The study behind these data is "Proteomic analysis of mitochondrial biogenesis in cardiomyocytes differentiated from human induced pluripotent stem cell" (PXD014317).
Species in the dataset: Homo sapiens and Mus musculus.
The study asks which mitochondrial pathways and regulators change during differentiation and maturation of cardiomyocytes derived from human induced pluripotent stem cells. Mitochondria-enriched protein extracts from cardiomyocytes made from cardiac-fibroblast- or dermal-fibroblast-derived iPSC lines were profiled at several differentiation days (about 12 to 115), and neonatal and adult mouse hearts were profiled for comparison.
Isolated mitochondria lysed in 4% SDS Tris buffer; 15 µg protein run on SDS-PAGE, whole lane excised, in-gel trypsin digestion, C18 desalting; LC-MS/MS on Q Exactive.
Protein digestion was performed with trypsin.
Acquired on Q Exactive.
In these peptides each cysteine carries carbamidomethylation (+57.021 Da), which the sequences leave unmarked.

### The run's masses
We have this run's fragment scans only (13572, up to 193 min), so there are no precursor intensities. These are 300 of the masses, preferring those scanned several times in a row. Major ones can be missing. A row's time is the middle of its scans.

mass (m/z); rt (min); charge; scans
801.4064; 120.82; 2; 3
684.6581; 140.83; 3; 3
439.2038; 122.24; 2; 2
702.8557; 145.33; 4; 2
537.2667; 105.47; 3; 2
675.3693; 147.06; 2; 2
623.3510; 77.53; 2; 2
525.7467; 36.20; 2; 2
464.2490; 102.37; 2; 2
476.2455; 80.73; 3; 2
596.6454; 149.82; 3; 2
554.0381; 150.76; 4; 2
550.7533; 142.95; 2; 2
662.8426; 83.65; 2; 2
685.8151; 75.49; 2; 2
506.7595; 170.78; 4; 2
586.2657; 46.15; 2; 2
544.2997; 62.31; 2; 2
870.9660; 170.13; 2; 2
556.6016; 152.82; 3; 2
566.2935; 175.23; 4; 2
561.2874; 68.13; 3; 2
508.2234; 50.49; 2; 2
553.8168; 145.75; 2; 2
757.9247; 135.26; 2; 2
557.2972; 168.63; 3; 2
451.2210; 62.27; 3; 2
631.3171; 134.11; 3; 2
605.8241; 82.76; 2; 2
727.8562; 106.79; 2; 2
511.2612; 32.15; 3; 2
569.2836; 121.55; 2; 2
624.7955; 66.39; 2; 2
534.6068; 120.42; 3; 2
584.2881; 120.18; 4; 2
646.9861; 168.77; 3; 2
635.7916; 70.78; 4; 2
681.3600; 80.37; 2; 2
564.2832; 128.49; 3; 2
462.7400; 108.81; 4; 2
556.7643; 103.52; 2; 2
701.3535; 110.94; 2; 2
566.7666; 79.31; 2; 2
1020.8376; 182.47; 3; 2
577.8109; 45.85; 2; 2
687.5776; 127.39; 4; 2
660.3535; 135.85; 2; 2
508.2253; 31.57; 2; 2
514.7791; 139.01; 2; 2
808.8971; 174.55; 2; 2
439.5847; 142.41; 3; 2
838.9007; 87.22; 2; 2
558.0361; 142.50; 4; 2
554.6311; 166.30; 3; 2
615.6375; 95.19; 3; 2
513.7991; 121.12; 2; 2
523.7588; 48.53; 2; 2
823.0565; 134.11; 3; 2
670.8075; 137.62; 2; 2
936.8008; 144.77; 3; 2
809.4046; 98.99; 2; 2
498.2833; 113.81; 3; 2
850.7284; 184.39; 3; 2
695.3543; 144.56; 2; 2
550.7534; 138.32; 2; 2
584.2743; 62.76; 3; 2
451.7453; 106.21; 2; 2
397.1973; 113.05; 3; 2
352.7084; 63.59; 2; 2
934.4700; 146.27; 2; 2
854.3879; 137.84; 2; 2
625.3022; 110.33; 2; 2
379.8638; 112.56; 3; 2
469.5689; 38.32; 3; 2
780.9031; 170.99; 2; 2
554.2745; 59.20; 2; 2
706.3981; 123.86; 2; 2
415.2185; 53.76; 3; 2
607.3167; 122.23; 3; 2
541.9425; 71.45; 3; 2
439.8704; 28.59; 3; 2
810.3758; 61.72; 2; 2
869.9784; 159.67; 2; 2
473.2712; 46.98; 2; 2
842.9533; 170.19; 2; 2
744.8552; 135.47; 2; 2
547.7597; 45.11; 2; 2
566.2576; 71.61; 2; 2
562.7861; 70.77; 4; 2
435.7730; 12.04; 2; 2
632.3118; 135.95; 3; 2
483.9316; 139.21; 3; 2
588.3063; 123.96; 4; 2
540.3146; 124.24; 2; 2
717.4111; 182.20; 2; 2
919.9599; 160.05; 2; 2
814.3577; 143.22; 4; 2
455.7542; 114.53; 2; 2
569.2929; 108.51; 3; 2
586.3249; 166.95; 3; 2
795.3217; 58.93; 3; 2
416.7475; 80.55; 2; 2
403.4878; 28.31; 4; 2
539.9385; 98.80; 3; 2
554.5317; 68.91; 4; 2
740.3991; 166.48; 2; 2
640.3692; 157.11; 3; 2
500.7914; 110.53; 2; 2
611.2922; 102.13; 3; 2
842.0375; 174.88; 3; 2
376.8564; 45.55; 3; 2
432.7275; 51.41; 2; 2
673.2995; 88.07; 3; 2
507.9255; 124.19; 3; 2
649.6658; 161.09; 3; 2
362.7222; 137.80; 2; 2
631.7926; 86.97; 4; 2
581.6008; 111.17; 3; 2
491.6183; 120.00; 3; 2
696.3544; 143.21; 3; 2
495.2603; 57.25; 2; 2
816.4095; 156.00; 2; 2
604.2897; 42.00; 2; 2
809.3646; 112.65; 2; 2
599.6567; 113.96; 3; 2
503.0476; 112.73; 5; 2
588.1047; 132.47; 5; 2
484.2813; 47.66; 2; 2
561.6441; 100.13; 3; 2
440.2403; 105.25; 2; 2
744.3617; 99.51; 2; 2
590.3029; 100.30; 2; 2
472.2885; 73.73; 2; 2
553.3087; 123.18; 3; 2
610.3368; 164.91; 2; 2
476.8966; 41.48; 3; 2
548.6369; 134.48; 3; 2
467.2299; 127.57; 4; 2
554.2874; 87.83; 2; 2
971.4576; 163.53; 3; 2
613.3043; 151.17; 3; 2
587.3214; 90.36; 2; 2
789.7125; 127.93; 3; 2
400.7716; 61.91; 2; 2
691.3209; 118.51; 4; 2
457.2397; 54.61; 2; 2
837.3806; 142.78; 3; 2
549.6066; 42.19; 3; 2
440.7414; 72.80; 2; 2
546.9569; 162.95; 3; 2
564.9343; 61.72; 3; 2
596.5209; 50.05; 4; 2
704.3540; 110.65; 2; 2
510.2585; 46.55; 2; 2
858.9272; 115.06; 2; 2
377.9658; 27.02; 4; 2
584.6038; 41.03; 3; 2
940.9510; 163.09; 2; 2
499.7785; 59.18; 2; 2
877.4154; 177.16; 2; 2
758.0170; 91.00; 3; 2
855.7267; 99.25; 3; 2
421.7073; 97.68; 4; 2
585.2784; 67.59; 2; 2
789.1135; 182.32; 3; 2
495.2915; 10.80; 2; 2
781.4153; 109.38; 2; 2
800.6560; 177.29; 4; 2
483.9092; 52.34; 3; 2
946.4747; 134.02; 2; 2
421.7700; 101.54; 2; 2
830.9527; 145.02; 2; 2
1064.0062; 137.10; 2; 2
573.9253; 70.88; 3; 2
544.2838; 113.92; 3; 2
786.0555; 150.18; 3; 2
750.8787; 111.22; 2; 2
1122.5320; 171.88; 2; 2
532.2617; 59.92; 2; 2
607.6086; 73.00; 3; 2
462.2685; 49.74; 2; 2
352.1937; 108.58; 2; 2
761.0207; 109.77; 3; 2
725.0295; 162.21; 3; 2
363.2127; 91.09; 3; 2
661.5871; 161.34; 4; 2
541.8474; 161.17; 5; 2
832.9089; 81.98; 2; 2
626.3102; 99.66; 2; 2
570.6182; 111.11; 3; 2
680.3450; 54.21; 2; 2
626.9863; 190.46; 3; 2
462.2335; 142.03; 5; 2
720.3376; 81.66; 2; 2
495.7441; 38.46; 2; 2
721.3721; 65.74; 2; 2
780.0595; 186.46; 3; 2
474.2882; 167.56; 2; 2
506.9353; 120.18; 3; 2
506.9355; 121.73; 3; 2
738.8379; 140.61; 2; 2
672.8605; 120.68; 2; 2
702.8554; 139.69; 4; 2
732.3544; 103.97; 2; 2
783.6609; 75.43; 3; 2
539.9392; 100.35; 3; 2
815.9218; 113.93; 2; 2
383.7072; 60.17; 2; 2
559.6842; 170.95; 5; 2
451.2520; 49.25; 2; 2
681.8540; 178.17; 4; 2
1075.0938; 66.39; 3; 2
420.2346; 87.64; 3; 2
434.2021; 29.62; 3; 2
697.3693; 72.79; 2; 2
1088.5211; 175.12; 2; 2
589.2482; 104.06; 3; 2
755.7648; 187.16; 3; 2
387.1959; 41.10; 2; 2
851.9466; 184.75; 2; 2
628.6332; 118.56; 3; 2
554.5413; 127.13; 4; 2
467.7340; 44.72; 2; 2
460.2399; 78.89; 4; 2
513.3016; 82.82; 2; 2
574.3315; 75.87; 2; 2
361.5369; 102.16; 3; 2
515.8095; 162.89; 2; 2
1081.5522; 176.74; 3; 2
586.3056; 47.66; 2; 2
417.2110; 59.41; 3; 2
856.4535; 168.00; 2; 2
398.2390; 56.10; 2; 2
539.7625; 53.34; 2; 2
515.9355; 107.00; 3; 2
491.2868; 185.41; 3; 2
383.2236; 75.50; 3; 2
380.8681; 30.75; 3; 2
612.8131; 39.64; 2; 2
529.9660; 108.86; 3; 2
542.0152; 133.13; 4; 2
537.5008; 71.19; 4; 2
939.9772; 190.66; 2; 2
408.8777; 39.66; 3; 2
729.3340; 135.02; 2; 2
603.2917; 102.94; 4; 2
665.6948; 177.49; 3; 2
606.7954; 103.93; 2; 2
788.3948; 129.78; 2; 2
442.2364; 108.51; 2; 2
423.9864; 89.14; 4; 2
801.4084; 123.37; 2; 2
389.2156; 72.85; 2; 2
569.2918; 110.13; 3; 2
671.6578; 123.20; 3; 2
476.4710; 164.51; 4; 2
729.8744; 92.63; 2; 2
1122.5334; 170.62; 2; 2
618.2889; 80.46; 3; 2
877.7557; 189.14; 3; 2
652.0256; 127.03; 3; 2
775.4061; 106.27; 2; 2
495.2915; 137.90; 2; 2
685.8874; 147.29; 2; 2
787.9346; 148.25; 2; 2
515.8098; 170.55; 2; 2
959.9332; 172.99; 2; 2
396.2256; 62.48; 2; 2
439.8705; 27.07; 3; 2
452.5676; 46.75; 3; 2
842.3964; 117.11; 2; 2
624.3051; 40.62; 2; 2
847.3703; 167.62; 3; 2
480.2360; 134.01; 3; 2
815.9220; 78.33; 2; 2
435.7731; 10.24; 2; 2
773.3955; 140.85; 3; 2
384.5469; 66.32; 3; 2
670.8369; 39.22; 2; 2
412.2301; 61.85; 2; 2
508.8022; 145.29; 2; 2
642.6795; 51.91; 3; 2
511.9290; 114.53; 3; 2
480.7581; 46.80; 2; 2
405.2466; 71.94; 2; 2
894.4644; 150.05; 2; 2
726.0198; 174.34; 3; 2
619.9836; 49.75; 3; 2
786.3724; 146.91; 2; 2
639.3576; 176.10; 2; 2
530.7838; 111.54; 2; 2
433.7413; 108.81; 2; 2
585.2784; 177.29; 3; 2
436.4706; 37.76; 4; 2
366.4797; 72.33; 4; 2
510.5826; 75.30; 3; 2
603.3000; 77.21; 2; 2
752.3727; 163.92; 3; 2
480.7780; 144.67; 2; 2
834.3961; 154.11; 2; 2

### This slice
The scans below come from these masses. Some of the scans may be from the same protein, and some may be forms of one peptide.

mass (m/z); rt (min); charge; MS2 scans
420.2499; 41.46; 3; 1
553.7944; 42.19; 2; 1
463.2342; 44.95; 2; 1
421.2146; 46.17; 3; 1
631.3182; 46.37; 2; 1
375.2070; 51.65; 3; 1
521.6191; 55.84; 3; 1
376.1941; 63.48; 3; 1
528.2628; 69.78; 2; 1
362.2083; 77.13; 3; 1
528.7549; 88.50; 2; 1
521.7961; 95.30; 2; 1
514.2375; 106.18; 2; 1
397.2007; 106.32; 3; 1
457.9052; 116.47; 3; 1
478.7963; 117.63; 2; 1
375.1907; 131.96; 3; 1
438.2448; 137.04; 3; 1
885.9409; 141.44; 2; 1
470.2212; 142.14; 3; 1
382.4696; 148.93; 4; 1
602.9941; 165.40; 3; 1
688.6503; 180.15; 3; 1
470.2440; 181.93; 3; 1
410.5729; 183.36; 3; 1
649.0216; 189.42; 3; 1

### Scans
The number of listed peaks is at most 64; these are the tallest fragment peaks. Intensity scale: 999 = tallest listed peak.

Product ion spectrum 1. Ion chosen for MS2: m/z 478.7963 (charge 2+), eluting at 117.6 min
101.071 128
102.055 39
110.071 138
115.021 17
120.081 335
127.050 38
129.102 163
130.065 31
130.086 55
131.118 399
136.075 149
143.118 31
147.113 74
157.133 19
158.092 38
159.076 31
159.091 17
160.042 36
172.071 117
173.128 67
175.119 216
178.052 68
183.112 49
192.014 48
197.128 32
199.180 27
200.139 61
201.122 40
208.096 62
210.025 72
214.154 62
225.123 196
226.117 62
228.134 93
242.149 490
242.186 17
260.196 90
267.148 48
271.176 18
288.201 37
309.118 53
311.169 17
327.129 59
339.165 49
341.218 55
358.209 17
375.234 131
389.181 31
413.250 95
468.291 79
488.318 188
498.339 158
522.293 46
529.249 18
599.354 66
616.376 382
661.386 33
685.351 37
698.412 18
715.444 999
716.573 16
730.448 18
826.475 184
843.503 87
Proposed peptides:
* LQVQLSIR	99%
From: Laminin subunit alpha-1 (Lama1, P19137, Mus musculus)
Fragment ions: y1 (175.119), y2 (288.201), y3 (375.234), y4 (488.318), y5 (616.376), y6 (715.444), y7 (843.503), b2 (242.149), b3 (341.218), y1-NH3 (158.092), y2-NH3 (271.176), y3-NH3 (358.209), y5-NH3 (599.354), y6-NH3 (698.412), y7-NH3 (826.475), y7-H2O^2+ (413.250), b2-NH3 (225.123), a2 (214.154), int LS-CO (173.128), int LS-H2O (183.112), int QV-CO (200.139), int LS (201.122), int QV (228.134), immonium Q (101.071)

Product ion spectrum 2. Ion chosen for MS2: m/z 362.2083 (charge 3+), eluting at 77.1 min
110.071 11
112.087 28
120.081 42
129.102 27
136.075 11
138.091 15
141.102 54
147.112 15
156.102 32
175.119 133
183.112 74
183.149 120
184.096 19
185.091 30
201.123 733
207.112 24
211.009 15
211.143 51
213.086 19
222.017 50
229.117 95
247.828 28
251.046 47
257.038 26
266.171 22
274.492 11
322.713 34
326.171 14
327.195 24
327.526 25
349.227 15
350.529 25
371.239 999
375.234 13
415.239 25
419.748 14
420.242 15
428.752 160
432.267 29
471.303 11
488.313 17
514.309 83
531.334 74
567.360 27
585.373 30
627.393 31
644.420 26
Proposed peptides:
* DLDPIVTRR	99%
From: Laminin subunit alpha-1 (Lama1, P19137, Mus musculus)
Fragment ions: y1 (175.119), y3 (432.267), y4 (531.334), y4^2+ (266.171), y5 (644.420), y5^2+ (322.713), y6^2+ (371.239), y6^3+ (247.828), y7^2+ (428.752), b2 (229.117), y3-NH3 (415.239), y4-NH3 (514.309), y5-NH3 (627.393), y7-H2O^2+ (419.748), y7-NH3^2+ (420.242), a2 (201.123), int PI-CO (183.149), int DP-CO (185.091), int PI (211.143), int DP (213.086), int LDP (326.171), int PIVTR (567.360), immonium R-NH3 (112.087)

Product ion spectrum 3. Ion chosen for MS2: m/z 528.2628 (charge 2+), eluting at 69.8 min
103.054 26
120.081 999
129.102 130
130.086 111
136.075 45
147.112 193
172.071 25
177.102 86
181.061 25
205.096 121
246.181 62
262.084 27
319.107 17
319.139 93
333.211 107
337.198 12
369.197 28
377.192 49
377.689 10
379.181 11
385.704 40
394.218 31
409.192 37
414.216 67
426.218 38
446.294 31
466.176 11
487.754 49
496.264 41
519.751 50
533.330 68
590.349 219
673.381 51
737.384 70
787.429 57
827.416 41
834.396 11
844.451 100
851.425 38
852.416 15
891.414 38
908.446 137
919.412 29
Proposed peptides:
* FGNM[Oxidation]GSLSVK	99%
From: Laminin subunit alpha-1 (Lama1, P19137, Mus musculus)
Fragment ions: y1 (147.112), y2 (246.181), y3 (333.211), y4 (446.294), y5 (533.330), y6 (590.349), y7 (737.384), y7^2+ (369.197), y8 (851.425), y8^2+ (426.218), y9 (908.446), b2 (205.096), b3 (319.139), b4 (466.176), y1-H2O (129.102), y1-NH3 (130.086), y7-CH4SO^2+ (337.198), y8-CH4SO (787.429), y8-NH3 (834.396), y8-CH4SO^2+ (394.218), y9-CH4SO (844.451), a2 (177.102), p-CH4SO^2+ (496.264), p-NH3^2+ (519.751), int GN (172.071), int NM[Oxidation] (262.084), int GNM[Oxidation] (319.107), immonium F (120.081)

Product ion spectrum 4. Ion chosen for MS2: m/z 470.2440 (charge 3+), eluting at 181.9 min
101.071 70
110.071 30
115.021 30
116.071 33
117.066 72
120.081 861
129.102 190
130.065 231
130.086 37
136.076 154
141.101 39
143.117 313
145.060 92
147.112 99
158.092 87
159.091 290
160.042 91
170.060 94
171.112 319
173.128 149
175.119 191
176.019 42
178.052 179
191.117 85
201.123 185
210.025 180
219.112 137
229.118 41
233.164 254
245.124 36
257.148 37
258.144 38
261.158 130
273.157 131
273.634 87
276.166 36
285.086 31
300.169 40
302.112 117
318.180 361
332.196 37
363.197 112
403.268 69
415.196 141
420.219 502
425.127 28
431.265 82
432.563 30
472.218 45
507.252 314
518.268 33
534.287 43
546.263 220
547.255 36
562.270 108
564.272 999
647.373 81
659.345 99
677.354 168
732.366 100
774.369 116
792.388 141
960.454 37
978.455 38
Proposed peptides:
* VAFLWDLGSGSTR	99%
From: Laminin subunit alpha-1 (Lama1, P19137, Mus musculus)
Fragment ions: y1 (175.119), y2 (276.166), y3 (363.197), y4 (420.219), y5 (507.252), y6 (564.272), y7 (677.354), y8 (792.388), y9 (978.455), b2 (171.112), b3 (318.180), b4 (431.265), b6 (732.366), y1-NH3 (158.092), y5-H2O^2+ (245.124), y6-H2O (546.263), y6-H2O^2+ (273.634), y7-H2O (659.345), y8-H2O (774.369), y9-H2O (960.454), b3-H2O (300.169), a2 (143.117), a4 (403.268), int GS-CO (117.066), int GS (145.060), int AF-CO (191.117), int DL-CO (201.123), int AF (219.112), int DL (229.118), int FL-CO (233.164), int LGS (258.144), int FL (261.158), int WD (302.112), int AFL (332.196), int LWD (415.196), int WDLG (472.218), immonium F (120.081), immonium W (159.091)

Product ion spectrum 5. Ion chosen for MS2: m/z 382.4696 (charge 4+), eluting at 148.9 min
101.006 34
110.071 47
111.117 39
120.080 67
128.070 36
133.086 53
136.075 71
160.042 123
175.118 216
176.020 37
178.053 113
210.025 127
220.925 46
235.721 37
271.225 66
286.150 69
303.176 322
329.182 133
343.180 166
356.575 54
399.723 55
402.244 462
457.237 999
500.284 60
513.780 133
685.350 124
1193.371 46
Proposed peptides:
* FRFPHIDLVVQR	99%
From: Protein Niban 1 (NIBAN1, Q9BZQ8)
Fragment ions: y1 (175.118), y2 (303.176), y3 (402.244), b5 (685.350), b5^2+ (343.180), b6^2+ (399.723), b7^2+ (457.237), b8^2+ (513.780), y2-NH3 (286.150), immonium H (110.071), immonium F (120.080)

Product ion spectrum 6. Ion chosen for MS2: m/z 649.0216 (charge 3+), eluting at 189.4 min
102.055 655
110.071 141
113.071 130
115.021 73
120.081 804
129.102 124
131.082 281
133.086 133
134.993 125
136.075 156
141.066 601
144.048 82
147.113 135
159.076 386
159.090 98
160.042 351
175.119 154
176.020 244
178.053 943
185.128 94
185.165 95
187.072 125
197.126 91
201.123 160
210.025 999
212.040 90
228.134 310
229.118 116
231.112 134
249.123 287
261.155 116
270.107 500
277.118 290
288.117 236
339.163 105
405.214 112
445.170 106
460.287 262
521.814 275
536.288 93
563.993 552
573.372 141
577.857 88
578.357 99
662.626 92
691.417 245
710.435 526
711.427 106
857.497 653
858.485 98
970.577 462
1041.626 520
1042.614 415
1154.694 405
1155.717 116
Proposed peptides:
* GTEFEGAVIALFHLLATR	99%
From: Protein transport protein Sec61 subunit alpha isoform 2 (SEC61A2, Q9H9S3)
Fragment ions: y1 (175.119), y4 (460.287), y5 (573.372), y6 (710.435), y7 (857.497), y8 (970.577), y9 (1041.626), y10 (1154.694), y10^2+ (577.857), y13^2+ (691.417), b2 (159.076), b3 (288.117), b2-H2O (141.066), b3-H2O (270.107), a2 (131.082), int IA (185.128), int EG (187.072), int GAV (228.134), int EF-CO (249.123), int EF (277.118), immonium E (102.055), immonium H (110.071), immonium F (120.081), y10^2+ 13C (578.357)

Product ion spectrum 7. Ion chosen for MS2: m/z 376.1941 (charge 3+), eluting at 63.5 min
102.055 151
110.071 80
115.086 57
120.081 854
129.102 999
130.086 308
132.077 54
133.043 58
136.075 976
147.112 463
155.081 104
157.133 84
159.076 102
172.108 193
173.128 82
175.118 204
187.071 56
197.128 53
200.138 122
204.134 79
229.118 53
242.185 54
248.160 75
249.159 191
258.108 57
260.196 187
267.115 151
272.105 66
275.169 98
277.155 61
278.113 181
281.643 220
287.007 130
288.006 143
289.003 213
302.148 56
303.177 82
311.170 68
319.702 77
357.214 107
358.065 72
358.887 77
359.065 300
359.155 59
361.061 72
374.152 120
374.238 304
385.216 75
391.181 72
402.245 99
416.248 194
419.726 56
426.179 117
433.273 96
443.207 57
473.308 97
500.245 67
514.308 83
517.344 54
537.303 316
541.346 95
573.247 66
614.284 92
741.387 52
Proposed peptides:
* CKPGFYNLK	99%
From: Laminin subunit alpha-1 (Lama1, P19137, Mus musculus)
Fragment ions: y1 (147.112), y2 (260.196), y3 (374.238), y4 (537.303), y6 (741.387), y7^2+ (419.726), b4 (443.207), y1-H2O (129.102), y1-NH3 (130.086), y2-H2O (242.185), y3-NH3 (357.214), b2-NH3 (272.105), b4-NH3 (426.179), b5-NH3 (573.247), a1 (133.043), int PGF (302.148), immonium F (120.081), immonium Y (136.075)

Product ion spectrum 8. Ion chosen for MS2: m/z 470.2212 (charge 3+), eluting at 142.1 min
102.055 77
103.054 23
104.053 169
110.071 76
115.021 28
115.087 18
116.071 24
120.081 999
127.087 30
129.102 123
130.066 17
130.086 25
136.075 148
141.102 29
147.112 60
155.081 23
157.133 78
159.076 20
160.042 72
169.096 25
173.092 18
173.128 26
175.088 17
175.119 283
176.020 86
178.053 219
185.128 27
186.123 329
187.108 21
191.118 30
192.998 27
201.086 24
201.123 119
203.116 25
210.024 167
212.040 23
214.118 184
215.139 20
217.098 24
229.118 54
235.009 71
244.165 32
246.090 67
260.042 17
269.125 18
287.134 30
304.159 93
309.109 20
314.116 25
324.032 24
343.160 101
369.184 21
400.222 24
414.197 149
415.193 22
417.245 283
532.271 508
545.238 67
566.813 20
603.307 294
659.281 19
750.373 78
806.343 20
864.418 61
Proposed peptides:
* NVEAMNFADIER	99%
From: Dihydrolipoyllysine-residue succinyltransferase component of 2-oxoglutarate dehydrogenase complex, mitochondrial (DLST, P36957)
Fragment ions: y1 (175.119), y2 (304.159), y3 (417.245), y4 (532.271), y5 (603.307), y6 (750.373), y7 (864.418), b2 (214.118), b3 (343.160), b4 (414.197), b5 (545.238), b6 (659.281), b7 (806.343), y2-NH3 (287.134), y3-NH3 (400.222), a2 (186.123), int EA-CO (173.092), int EA (201.086), int VE-CO (201.123), int VE (229.118), int MN (246.090), immonium E (102.055), immonium M (104.053), immonium F (120.081)

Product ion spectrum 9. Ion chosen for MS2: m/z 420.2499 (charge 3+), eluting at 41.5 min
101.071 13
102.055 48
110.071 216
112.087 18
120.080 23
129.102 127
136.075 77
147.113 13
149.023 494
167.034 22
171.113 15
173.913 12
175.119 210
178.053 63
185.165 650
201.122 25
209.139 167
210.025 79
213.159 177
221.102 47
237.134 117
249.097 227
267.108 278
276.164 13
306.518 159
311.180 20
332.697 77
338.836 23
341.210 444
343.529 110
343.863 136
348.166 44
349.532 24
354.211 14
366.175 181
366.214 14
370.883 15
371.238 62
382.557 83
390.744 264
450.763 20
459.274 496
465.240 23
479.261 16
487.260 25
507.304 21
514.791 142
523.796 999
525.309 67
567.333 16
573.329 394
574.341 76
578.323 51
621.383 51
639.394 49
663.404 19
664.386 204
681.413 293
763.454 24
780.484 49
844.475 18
Proposed peptides:
* LVEHVPGRPVR	99%
From: Laminin subunit alpha-1 (Lama1, P19137, Mus musculus)
Fragment ions: y1 (175.119), y3 (371.238), y6 (681.413), y6^2+ (341.210), y7 (780.484), y7^2+ (390.744), y8^2+ (459.274), y8^3+ (306.518), y9^2+ (523.796), y9^3+ (349.532), y10^2+ (573.329), y10^3+ (382.557), b2 (213.159), b4 (479.261), b5 (578.323), y3-NH3 (354.211), y5-NH3 (567.333), y6-NH3 (664.386), y6-NH3^2+ (332.697), y7-NH3 (763.454), y8-NH3^2+ (450.763), y9-H2O^2+ (514.791), a2 (185.165), int HV-CO (209.139), int HV (237.134), int EH-H2O (249.097), int EH (267.108), int PGR (311.180), int VEH-H2O (348.166), int VEH (366.175), int PGRPV (507.304), immonium E (102.055), immonium H (110.071), immonium R-NH3 (112.087)

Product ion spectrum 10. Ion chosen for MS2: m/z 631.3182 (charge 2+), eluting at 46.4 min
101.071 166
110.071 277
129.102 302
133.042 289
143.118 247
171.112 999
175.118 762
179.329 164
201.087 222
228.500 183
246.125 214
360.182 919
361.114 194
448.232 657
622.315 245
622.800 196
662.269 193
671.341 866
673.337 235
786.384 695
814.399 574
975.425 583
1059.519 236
Proposed peptides:
* VAVSADRDCIR	90%
From: Laminin subunit alpha-1 (Lama1, P19137, Mus musculus)
Fragment ions: y1 (175.118), y3 (448.232), y5^2+ (360.182), b2 (171.112), b8 (814.399), y8-NH3 (975.425), a2 (143.118), p-H2O^2+ (622.315), p-NH3^2+ (622.800), immonium C(cam) (133.042)

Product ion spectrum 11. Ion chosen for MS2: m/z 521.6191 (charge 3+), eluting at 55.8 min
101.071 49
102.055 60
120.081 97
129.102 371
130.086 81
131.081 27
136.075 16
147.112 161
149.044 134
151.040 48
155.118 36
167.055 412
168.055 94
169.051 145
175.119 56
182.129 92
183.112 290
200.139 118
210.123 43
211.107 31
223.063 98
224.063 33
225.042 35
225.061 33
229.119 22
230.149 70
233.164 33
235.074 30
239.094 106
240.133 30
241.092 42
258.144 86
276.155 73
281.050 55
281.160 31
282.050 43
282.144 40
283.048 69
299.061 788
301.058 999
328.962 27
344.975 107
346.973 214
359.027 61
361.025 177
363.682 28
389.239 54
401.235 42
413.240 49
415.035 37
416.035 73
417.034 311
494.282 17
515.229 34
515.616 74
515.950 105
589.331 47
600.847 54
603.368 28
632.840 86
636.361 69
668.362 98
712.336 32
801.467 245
Proposed peptides:
* QVASM[Oxidation]TKPTTIIEK	99%
From: Fatty acid-binding protein, heart (FABP3, P05413)
Fragment ions: y1 (147.112), y2 (276.155), y3 (389.239), y5 (603.368), y7 (801.467), y7^2+ (401.235), y10^2+ (589.331), y11^2+ (632.840), y12^2+ (668.362), y1-H2O (129.102), y1-NH3 (130.086), y2-H2O (258.144), y11-CH4SO^2+ (600.847), y12-CH4SO^2+ (636.361), b2-H2O (210.123), b2-NH3 (211.107), b3-H2O (281.160), b3-NH3 (282.144), b5-H2O (515.229), a1 (101.071), a2 (200.139), p-H2O^3+ (515.616), p-NH3^3+ (515.950), int PTTI (413.240), immonium E (102.055)

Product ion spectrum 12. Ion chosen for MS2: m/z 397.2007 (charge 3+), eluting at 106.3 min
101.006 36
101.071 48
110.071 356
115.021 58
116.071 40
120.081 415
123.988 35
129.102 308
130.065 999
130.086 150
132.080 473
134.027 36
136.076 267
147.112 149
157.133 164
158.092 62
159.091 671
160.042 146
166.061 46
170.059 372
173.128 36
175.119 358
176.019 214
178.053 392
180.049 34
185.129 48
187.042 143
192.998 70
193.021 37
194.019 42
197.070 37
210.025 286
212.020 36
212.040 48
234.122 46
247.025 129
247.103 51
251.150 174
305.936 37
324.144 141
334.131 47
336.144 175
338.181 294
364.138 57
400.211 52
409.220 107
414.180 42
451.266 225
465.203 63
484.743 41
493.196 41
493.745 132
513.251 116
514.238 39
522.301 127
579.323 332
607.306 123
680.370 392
Proposed peptides:
* WWHTGALYR	99%
From: Amino acid transporter heavy chain SLC3A2 (SLC3A2, P08195)
Fragment ions: y1 (175.119), y2 (338.181), y3 (451.266), y4 (522.301), y5 (579.323), y6 (680.370), y7^2+ (409.220), y1-NH3 (158.092), y7-H2O^2+ (400.211), y8-NH3^2+ (493.745), immonium H (110.071), immonium Y (136.076), immonium W (159.091)

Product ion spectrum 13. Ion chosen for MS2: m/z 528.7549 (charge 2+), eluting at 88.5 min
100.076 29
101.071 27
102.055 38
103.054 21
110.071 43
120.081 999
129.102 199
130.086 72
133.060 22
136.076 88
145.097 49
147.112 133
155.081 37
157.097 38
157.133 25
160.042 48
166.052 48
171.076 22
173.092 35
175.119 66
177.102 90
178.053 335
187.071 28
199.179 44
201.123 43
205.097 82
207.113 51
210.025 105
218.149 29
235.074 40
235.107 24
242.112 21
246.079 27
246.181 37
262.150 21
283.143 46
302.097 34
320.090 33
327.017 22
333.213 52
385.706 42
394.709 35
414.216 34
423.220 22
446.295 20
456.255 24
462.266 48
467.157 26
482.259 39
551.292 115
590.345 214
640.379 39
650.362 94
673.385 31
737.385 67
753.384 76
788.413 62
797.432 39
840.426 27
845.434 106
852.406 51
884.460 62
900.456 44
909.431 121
Against scan 3, the neutral mass is about 0.98 Da heavier. Recurring here: that scan's b2, y1, y2, y3, y4, y6 and y7. Moved by the same mass: scan 3's b4 to 467.157, y8 to 852.406, y9 to 909.431.
Proposed peptides:
* FGN[Deamidated]M[Oxidation]GSLSVK	99%
From: Laminin subunit alpha-1 (Lama1, P19137, Mus musculus)
Fragment ions: y1 (147.112), y2 (246.181), y3 (333.213), y4 (446.295), y6 (590.345), y7 (737.385), y8 (852.406), y9 (909.431), b2 (205.097), b4 (467.157), y1-H2O (129.102), y1-NH3 (130.086), y7-CH4SO (673.385), y8-CH4SO (788.413), y9-CH4SO (845.434), a2 (177.102), int SL (201.123), int GN[Deamidated]M[Oxidation] (320.090), immonium F (120.081)

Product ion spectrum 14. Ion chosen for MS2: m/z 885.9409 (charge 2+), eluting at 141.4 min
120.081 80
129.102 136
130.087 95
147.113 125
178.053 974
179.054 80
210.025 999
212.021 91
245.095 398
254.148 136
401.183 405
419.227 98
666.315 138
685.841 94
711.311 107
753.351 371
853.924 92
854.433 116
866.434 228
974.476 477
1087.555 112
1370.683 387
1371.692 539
Proposed peptides:
* VGPM[Oxidation]PWLGPQTDESIK	90%
From: Ferrochelatase, mitochondrial (FECH, P22830)
Fragment ions: y1 (147.113), y9 (974.476), y10 (1087.555), y12 (1370.683), y12^2+ (685.841), b3 (254.148), b4 (401.183), b8 (854.433), y1-NH3 (130.087), b6-H2O (666.315), a2 (129.102), y12 13C (1371.692)

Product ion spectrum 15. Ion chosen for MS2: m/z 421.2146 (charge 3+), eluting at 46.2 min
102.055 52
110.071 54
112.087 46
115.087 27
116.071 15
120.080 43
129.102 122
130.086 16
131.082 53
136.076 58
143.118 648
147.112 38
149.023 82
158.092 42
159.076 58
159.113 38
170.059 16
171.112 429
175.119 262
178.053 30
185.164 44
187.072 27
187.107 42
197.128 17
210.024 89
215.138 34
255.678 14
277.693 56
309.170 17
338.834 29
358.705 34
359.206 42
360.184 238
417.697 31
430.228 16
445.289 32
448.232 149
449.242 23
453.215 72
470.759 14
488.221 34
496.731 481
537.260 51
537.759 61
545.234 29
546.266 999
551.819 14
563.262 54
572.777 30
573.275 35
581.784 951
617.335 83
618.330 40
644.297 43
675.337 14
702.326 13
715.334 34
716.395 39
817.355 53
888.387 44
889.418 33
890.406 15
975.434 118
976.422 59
The same neutral mass as scan 10, at another charge and at about the same time. Shared peaks include scan 10's b2, y1, y3 and y5^2+.
Proposed peptides:
* VAVSADRDCIR	99%
From: Laminin subunit alpha-1 (Lama1, P19137, Mus musculus)
Fragment ions: y1 (175.119), y3 (448.232), y4 (563.262), y5^2+ (360.184), y6^2+ (417.697), y7^2+ (453.215), y8^2+ (496.731), y9^2+ (546.266), y10^2+ (581.784), b2 (171.112), y1-NH3 (158.092), y6-NH3 (817.355), y8-NH3 (975.434), y8-NH3^2+ (488.221), y9-H2O^2+ (537.260), y10-H2O^2+ (572.777), y10-NH3^2+ (573.275), a2 (143.118), int SA-CO (131.082), int SA (159.076), int VS-CO (159.113), int AD (187.072), int VS (187.107), immonium R-NH3 (112.087), y9-H2O^2+ 13C (537.759)

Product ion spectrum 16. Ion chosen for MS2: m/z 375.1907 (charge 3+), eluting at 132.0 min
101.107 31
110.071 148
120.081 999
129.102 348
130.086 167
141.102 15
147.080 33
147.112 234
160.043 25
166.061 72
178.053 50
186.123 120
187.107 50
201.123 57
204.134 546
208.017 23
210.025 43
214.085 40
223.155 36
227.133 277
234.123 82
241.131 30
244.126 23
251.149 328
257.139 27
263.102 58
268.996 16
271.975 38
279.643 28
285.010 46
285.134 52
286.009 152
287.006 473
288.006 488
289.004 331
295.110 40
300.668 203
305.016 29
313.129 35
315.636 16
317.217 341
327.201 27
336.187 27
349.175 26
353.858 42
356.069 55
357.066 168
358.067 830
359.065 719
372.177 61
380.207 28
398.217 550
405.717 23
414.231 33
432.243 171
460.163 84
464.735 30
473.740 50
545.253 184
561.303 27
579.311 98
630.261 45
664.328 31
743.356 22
Proposed peptides:
* LHFM[Oxidation]FDLGK	99%
From: Laminin subunit alpha-1 (Lama1, P19137, Mus musculus)
Fragment ions: y1 (147.112), y2 (204.134), y3 (317.217), y4 (432.243), y5 (579.311), b2 (251.149), b3 (398.217), b4 (545.253), y1-H2O (129.102), y1-NH3 (130.086), y2-H2O (186.123), y2-NH3 (187.107), y4-H2O (414.231), y5-H2O (561.303), b3-H2O (380.207), a2 (223.155), p-CH4SO^3+ (353.858), int HF-CO (257.139), int FD (263.102), int HF (285.134), int FM[Oxidation] (295.110), immonium K (101.107), immonium H (110.071), immonium F (120.081)

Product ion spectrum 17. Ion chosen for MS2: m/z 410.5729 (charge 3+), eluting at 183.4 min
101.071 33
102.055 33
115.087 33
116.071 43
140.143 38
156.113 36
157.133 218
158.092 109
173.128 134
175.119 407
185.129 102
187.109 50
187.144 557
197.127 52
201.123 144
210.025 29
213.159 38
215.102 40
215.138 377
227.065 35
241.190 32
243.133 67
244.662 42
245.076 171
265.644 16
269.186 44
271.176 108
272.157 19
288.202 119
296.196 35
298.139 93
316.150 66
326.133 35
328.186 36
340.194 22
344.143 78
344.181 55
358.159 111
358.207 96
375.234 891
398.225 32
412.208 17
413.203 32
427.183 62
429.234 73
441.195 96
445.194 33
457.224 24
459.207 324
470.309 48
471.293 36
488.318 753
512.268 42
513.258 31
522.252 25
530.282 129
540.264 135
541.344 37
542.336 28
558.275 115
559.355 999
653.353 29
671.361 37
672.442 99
Proposed peptides:
* TLEDVLALSLR	99%
From: Laminin subunit alpha-1 (Lama1, P19137, Mus musculus)
Fragment ions: y1 (175.119), y2 (288.202), y3 (375.234), y4 (488.318), y4^2+ (244.662), y5 (559.355), y6 (672.442), b2 (215.138), b3 (344.181), b4 (459.207), b5 (558.275), b6 (671.361), y1-NH3 (158.092), y2-NH3 (271.176), y3-NH3 (358.207), y4-H2O (470.309), y4-NH3 (471.293), y5-H2O (541.344), b2-H2O (197.127), b4-H2O (441.195), b5-H2O (540.264), b6-H2O (653.353), a2 (187.144), a5 (530.282), int LA-CO (157.133), int LS-CO (173.128), int LA (185.129), int DV-CO (187.109), int LS (201.123), int VL (213.159), int DV (215.102), int ED-H2O (227.065), int LE (243.133), int ED (245.076), int ALS (272.157), int EDV-H2O (326.133), int DVL (328.186), int EDV (344.143), int LED (358.159), immonium E (102.055)

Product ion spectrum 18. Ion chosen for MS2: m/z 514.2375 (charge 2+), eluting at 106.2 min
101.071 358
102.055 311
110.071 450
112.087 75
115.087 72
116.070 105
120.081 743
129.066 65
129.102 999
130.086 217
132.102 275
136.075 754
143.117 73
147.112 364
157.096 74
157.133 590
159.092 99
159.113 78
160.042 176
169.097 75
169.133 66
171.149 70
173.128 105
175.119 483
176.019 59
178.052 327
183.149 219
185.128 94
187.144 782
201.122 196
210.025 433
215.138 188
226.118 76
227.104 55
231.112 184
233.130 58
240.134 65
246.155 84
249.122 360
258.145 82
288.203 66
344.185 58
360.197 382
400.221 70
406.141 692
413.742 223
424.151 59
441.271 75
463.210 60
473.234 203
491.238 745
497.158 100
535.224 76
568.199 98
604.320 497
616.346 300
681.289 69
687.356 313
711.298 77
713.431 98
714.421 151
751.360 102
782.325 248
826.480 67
Proposed peptides:
* EFM[Oxidation]LMNAR	99%
From: Plasminogen receptor (KT) (PLGRKT, Q9HBL7)
Fragment ions: y1 (175.119), y2 (246.155), y3 (360.197), y4 (491.238), y5 (604.320), y6 (751.360), b3 (424.151), b6 (782.325), y6-CH4SO (687.356), b3-H2O (406.141), a1 (102.055), a2 (249.122), immonium R-NH3 (112.087), immonium F (120.081)

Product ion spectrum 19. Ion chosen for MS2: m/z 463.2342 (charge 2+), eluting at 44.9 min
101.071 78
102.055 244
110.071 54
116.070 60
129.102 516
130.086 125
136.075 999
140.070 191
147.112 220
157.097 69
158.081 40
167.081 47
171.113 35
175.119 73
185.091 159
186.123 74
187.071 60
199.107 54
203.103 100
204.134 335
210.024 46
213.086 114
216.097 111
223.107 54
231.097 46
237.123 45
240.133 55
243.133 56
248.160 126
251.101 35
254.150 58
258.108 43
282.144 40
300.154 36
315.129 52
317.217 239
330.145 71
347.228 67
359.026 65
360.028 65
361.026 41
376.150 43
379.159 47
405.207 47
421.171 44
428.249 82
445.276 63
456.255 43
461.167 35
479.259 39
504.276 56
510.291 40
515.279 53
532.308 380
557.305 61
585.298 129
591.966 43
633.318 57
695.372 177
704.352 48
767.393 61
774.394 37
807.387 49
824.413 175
Proposed peptides:
* ETYSQLGK	99%
From: Myosin regulatory light chain 2, atrial isoform (MYL7, Q01449)
Fragment ions: y1 (147.112), y2 (204.134), y3 (317.217), y4 (445.276), y5 (532.308), y6 (695.372), b2 (231.097), y1-H2O (129.102), y1-NH3 (130.086), y2-H2O (186.123), y4-NH3 (428.249), y5-NH3 (515.279), b2-H2O (213.086), b3-H2O (376.150), a1 (102.055), a2 (203.103), int LG (171.113), int SQ (216.097), int YS-CO (223.107), int YS (251.101), int YSQ (379.159), immonium Q (101.071), immonium Y (136.075)

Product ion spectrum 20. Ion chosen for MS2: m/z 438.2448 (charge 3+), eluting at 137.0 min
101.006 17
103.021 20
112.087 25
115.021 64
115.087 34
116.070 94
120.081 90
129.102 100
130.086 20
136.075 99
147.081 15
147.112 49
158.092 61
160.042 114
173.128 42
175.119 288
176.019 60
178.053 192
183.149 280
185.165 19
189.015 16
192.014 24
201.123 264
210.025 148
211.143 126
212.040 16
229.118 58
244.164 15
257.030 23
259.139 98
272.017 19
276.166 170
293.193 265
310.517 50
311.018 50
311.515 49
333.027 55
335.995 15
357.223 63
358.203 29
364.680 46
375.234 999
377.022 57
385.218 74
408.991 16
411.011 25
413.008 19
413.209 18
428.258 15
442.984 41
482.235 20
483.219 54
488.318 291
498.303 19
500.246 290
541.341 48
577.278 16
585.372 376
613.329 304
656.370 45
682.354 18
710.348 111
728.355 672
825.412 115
Proposed peptides:
* DLRDLDPIVTR	99%
From: Laminin subunit alpha-1 (Lama1, P19137, Mus musculus)
Fragment ions: y1 (175.119), y2 (276.166), y3 (375.234), y4 (488.318), y5 (585.372), b2 (229.118), b3 (385.218), b4 (500.246), b5 (613.329), b6 (728.355), b6^2+ (364.680), b7 (825.412), b7^2+ (413.209), y1-NH3 (158.092), y2-NH3 (259.139), b4-H2O (482.235), b4-NH3 (483.219), b6-H2O (710.348), a2 (201.123), a3 (357.223), int PI-CO (183.149), int PI (211.143), int LRDL (498.303), immonium R-NH3 (112.087)

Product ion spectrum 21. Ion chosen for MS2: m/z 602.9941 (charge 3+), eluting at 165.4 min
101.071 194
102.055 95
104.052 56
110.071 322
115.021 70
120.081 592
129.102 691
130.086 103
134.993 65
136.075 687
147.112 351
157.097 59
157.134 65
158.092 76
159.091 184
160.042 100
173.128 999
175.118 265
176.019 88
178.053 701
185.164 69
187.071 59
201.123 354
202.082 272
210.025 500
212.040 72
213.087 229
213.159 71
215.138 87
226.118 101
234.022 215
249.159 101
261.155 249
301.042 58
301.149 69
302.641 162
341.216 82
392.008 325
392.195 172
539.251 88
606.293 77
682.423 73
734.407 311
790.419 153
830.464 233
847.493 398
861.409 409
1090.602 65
Proposed peptides:
* KLYESLLVGSLPDMNK	99%
From: Glycogen [starch] synthase, muscle (GYS1, P13807)
Fragment ions: y1 (147.112), y2 (261.155), y3 (392.195), y5^2+ (302.641), y8 (861.409), b6 (734.407), b7 (847.493), b10 (1090.602), y1-H2O (129.102), y1-NH3 (130.086), b7-NH3 (830.464), immonium E (102.055), immonium M (104.052), immonium Y (136.075)

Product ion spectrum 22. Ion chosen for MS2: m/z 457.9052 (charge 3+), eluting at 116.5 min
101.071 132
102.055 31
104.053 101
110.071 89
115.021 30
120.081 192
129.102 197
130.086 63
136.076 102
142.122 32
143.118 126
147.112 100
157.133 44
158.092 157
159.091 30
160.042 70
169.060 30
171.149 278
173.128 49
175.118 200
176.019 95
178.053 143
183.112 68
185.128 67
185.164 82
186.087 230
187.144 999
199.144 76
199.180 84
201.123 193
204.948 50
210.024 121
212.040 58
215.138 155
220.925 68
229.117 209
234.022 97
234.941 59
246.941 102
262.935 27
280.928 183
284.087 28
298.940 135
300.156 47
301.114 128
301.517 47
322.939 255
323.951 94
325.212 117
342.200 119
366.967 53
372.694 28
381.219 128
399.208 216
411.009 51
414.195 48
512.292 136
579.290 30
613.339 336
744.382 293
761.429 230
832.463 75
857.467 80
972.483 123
Proposed peptides:
* TLNADLMTLSHR	99%
From: Laminin subunit alpha-1 (Lama1, P19137, Mus musculus)
Fragment ions: y1 (175.118), y3 (399.208), y4 (512.292), y5 (613.339), y6 (744.382), y6^2+ (372.694), y7 (857.467), y8 (972.483), y10^2+ (579.290), b2 (215.138), y1-NH3 (158.092), a2 (187.144), int ADL (300.156), int NAD (301.114), int LNAD (414.195), immonium M (104.053), immonium H (110.071)

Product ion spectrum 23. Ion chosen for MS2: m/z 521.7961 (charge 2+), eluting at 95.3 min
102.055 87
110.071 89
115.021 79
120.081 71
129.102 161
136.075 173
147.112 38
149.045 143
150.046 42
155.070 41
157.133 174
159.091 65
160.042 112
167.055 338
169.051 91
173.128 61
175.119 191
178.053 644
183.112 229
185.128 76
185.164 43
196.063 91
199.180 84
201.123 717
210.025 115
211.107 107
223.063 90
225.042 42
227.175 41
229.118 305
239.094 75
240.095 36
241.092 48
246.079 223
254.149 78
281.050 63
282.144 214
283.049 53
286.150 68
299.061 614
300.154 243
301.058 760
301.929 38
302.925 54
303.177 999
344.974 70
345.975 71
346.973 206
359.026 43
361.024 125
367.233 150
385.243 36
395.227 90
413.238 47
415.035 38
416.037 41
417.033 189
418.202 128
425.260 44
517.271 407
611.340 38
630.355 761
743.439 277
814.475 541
Proposed peptides:
* EVAIIVDQR	99%
From: D-glutamate cyclase, mitochondrial (DGLUCY, Q7Z3D6)
Fragment ions: y1 (175.119), y2 (303.177), y3 (418.202), y4 (517.271), y5 (630.355), y6 (743.439), y7 (814.475), b2 (229.118), b3 (300.154), b4 (413.238), y2-NH3 (286.150), b2-H2O (211.107), b3-H2O (282.144), b4-H2O (395.227), a1 (102.055), a2 (201.123), a4 (385.243), int AI-CO (157.133), int AI (185.128), int II-CO (199.180), int II (227.175)

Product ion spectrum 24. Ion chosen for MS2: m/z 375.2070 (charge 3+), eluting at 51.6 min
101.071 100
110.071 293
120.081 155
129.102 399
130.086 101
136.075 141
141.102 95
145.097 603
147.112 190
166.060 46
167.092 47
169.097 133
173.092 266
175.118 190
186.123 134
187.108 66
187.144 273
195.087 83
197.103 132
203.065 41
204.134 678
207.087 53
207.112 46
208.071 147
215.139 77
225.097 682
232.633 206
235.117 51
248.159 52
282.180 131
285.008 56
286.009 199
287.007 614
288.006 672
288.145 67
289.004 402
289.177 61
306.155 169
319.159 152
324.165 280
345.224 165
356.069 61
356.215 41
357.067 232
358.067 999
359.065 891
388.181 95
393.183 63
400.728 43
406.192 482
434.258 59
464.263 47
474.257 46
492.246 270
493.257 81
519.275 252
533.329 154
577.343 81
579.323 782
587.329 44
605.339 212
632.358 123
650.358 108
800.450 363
Proposed peptides:
* VSHPALLSDGK	99%
From: Laminin subunit alpha-1 (Lama1, P19137, Mus musculus)
Fragment ions: y1 (147.112), y2 (204.134), y3 (319.159), y4 (406.192), y5 (519.275), y6 (632.358), y8 (800.450), y8^2+ (400.728), b2 (187.108), b3 (324.165), b6 (605.339), y1-H2O (129.102), y1-NH3 (130.086), y2-H2O (186.123), y4-H2O (388.181), y4-NH3^2+ (195.087), b2-H2O (169.097), b3-H2O (306.155), b6-H2O (587.329), a6 (577.343), int PAL (282.180), immonium H (110.071)

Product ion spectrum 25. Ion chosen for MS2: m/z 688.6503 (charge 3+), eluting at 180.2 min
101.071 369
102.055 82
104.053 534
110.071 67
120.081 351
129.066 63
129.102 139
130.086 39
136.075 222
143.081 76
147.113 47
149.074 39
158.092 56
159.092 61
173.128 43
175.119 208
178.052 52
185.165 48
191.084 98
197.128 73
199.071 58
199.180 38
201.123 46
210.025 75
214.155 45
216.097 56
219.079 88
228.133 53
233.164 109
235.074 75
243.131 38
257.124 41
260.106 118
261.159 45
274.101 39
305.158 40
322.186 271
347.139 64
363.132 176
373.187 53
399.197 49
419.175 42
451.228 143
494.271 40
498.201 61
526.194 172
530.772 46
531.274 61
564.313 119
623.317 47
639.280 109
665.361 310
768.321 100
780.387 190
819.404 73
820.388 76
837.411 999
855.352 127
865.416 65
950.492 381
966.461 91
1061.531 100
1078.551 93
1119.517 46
Proposed peptides:
* M[Oxidation]SQYLESMQIGDTIEFR	99%
From: NADH-cytochrome b5 reductase 3 (CYB5R3, P00387)
Fragment ions: y1 (175.119), y2 (322.186), y3 (451.228), y4 (564.313), y5 (665.361), y6 (780.387), y7 (837.411), y8 (950.492), y9 (1078.551), b2 (235.074), b3 (363.132), b4 (526.194), b5 (639.280), b6 (768.321), b7 (855.352), y1-NH3 (158.092), y2-NH3 (305.158), y7-H2O (819.404), y7-NH3 (820.388), y9-NH3 (1061.531), y9-H2O^2+ (530.772), a4 (498.201), int SM-CO (191.084), int SQ (216.097), int SM (219.079), int MQ (260.106), int GDT (274.101), int SMQ (347.139), int MQI (373.187), immonium Q (101.071), immonium E (102.055), immonium M (104.053), immonium F (120.081), immonium Y (136.075), y9-H2O^2+ 13C (531.274)

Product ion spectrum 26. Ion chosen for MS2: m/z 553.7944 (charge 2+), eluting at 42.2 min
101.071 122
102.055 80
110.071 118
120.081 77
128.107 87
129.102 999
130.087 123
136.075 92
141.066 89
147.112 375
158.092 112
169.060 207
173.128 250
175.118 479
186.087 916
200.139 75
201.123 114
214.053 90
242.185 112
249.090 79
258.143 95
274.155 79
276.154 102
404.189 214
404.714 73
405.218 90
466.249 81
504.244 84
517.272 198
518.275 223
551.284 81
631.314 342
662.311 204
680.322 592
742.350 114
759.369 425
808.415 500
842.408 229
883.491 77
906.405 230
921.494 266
Proposed peptides:
* ANLKEFQEK	99%
From: Laminin subunit alpha-1 (Lama1, P19137, Mus musculus)
Fragment ions: y1 (147.112), y2 (276.154), y4 (551.284), y5 (680.322), y6 (808.415), y6^2+ (404.714), y7 (921.494), y8^2+ (518.275), b2 (186.087), y1-H2O (129.102), y1-NH3 (130.087), y2-H2O (258.143), y5-H2O (662.311), b2-NH3 (169.060), a2 (158.092), int LK (242.185), immonium Q (101.071), immonium E (102.055), immonium F (120.081)

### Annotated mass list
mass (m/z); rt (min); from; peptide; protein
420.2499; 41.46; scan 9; LVEHVPGRPVR; Lama1
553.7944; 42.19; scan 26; ANLKEFQEK; Lama1
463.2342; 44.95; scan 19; ETYSQLGK; MYL7
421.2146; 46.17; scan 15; VAVSADRDCIR; Lama1
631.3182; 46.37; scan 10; VAVSADRDCIR; Lama1
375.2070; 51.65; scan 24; VSHPALLSDGK; Lama1
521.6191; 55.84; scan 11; QVASM[Oxidation]TKPTTIIEK; FABP3
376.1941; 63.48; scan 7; CKPGFYNLK; Lama1
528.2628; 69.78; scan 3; FGNM[Oxidation]GSLSVK; Lama1
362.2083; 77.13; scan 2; DLDPIVTRR; Lama1
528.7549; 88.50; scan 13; FGN[Deamidated]M[Oxidation]GSLSVK; Lama1
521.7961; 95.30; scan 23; EVAIIVDQR; DGLUCY
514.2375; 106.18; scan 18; EFM[Oxidation]LMNAR; PLGRKT
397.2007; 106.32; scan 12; WWHTGALYR; SLC3A2
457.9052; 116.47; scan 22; TLNADLMTLSHR; Lama1
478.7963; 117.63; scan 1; LQVQLSIR; Lama1
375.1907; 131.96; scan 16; LHFM[Oxidation]FDLGK; Lama1
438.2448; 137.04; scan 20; DLRDLDPIVTR; Lama1
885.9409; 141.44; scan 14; VGPM[Oxidation]PWLGPQTDESIK; FECH
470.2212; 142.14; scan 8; NVEAMNFADIER; DLST
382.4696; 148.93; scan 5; FRFPHIDLVVQR; NIBAN1
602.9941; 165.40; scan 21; KLYESLLVGSLPDMNK; GYS1
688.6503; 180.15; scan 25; M[Oxidation]SQYLESMQIGDTIEFR; CYB5R3
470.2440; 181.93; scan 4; VAFLWDLGSGSTR; Lama1
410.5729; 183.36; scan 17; TLEDVLALSLR; Lama1
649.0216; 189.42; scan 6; GTEFEGAVIALFHLLATR; SEC61A2

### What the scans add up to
- Scans 1, 2, 3, 4, 7, 9, 10, 13, 15, 16, 17, 20, 22, 24 and 26: 13 peptides of Laminin subunit alpha-1 (Lama1, P19137, Mus musculus). These scans cover residues 59-69, 240-263, 492-500, 1794-1802, 2032-2042, 2125-2135, 2183-2195, 2216-2225, 2745-2752, 2781-2789 and 2794-2804 of its 3083 residues.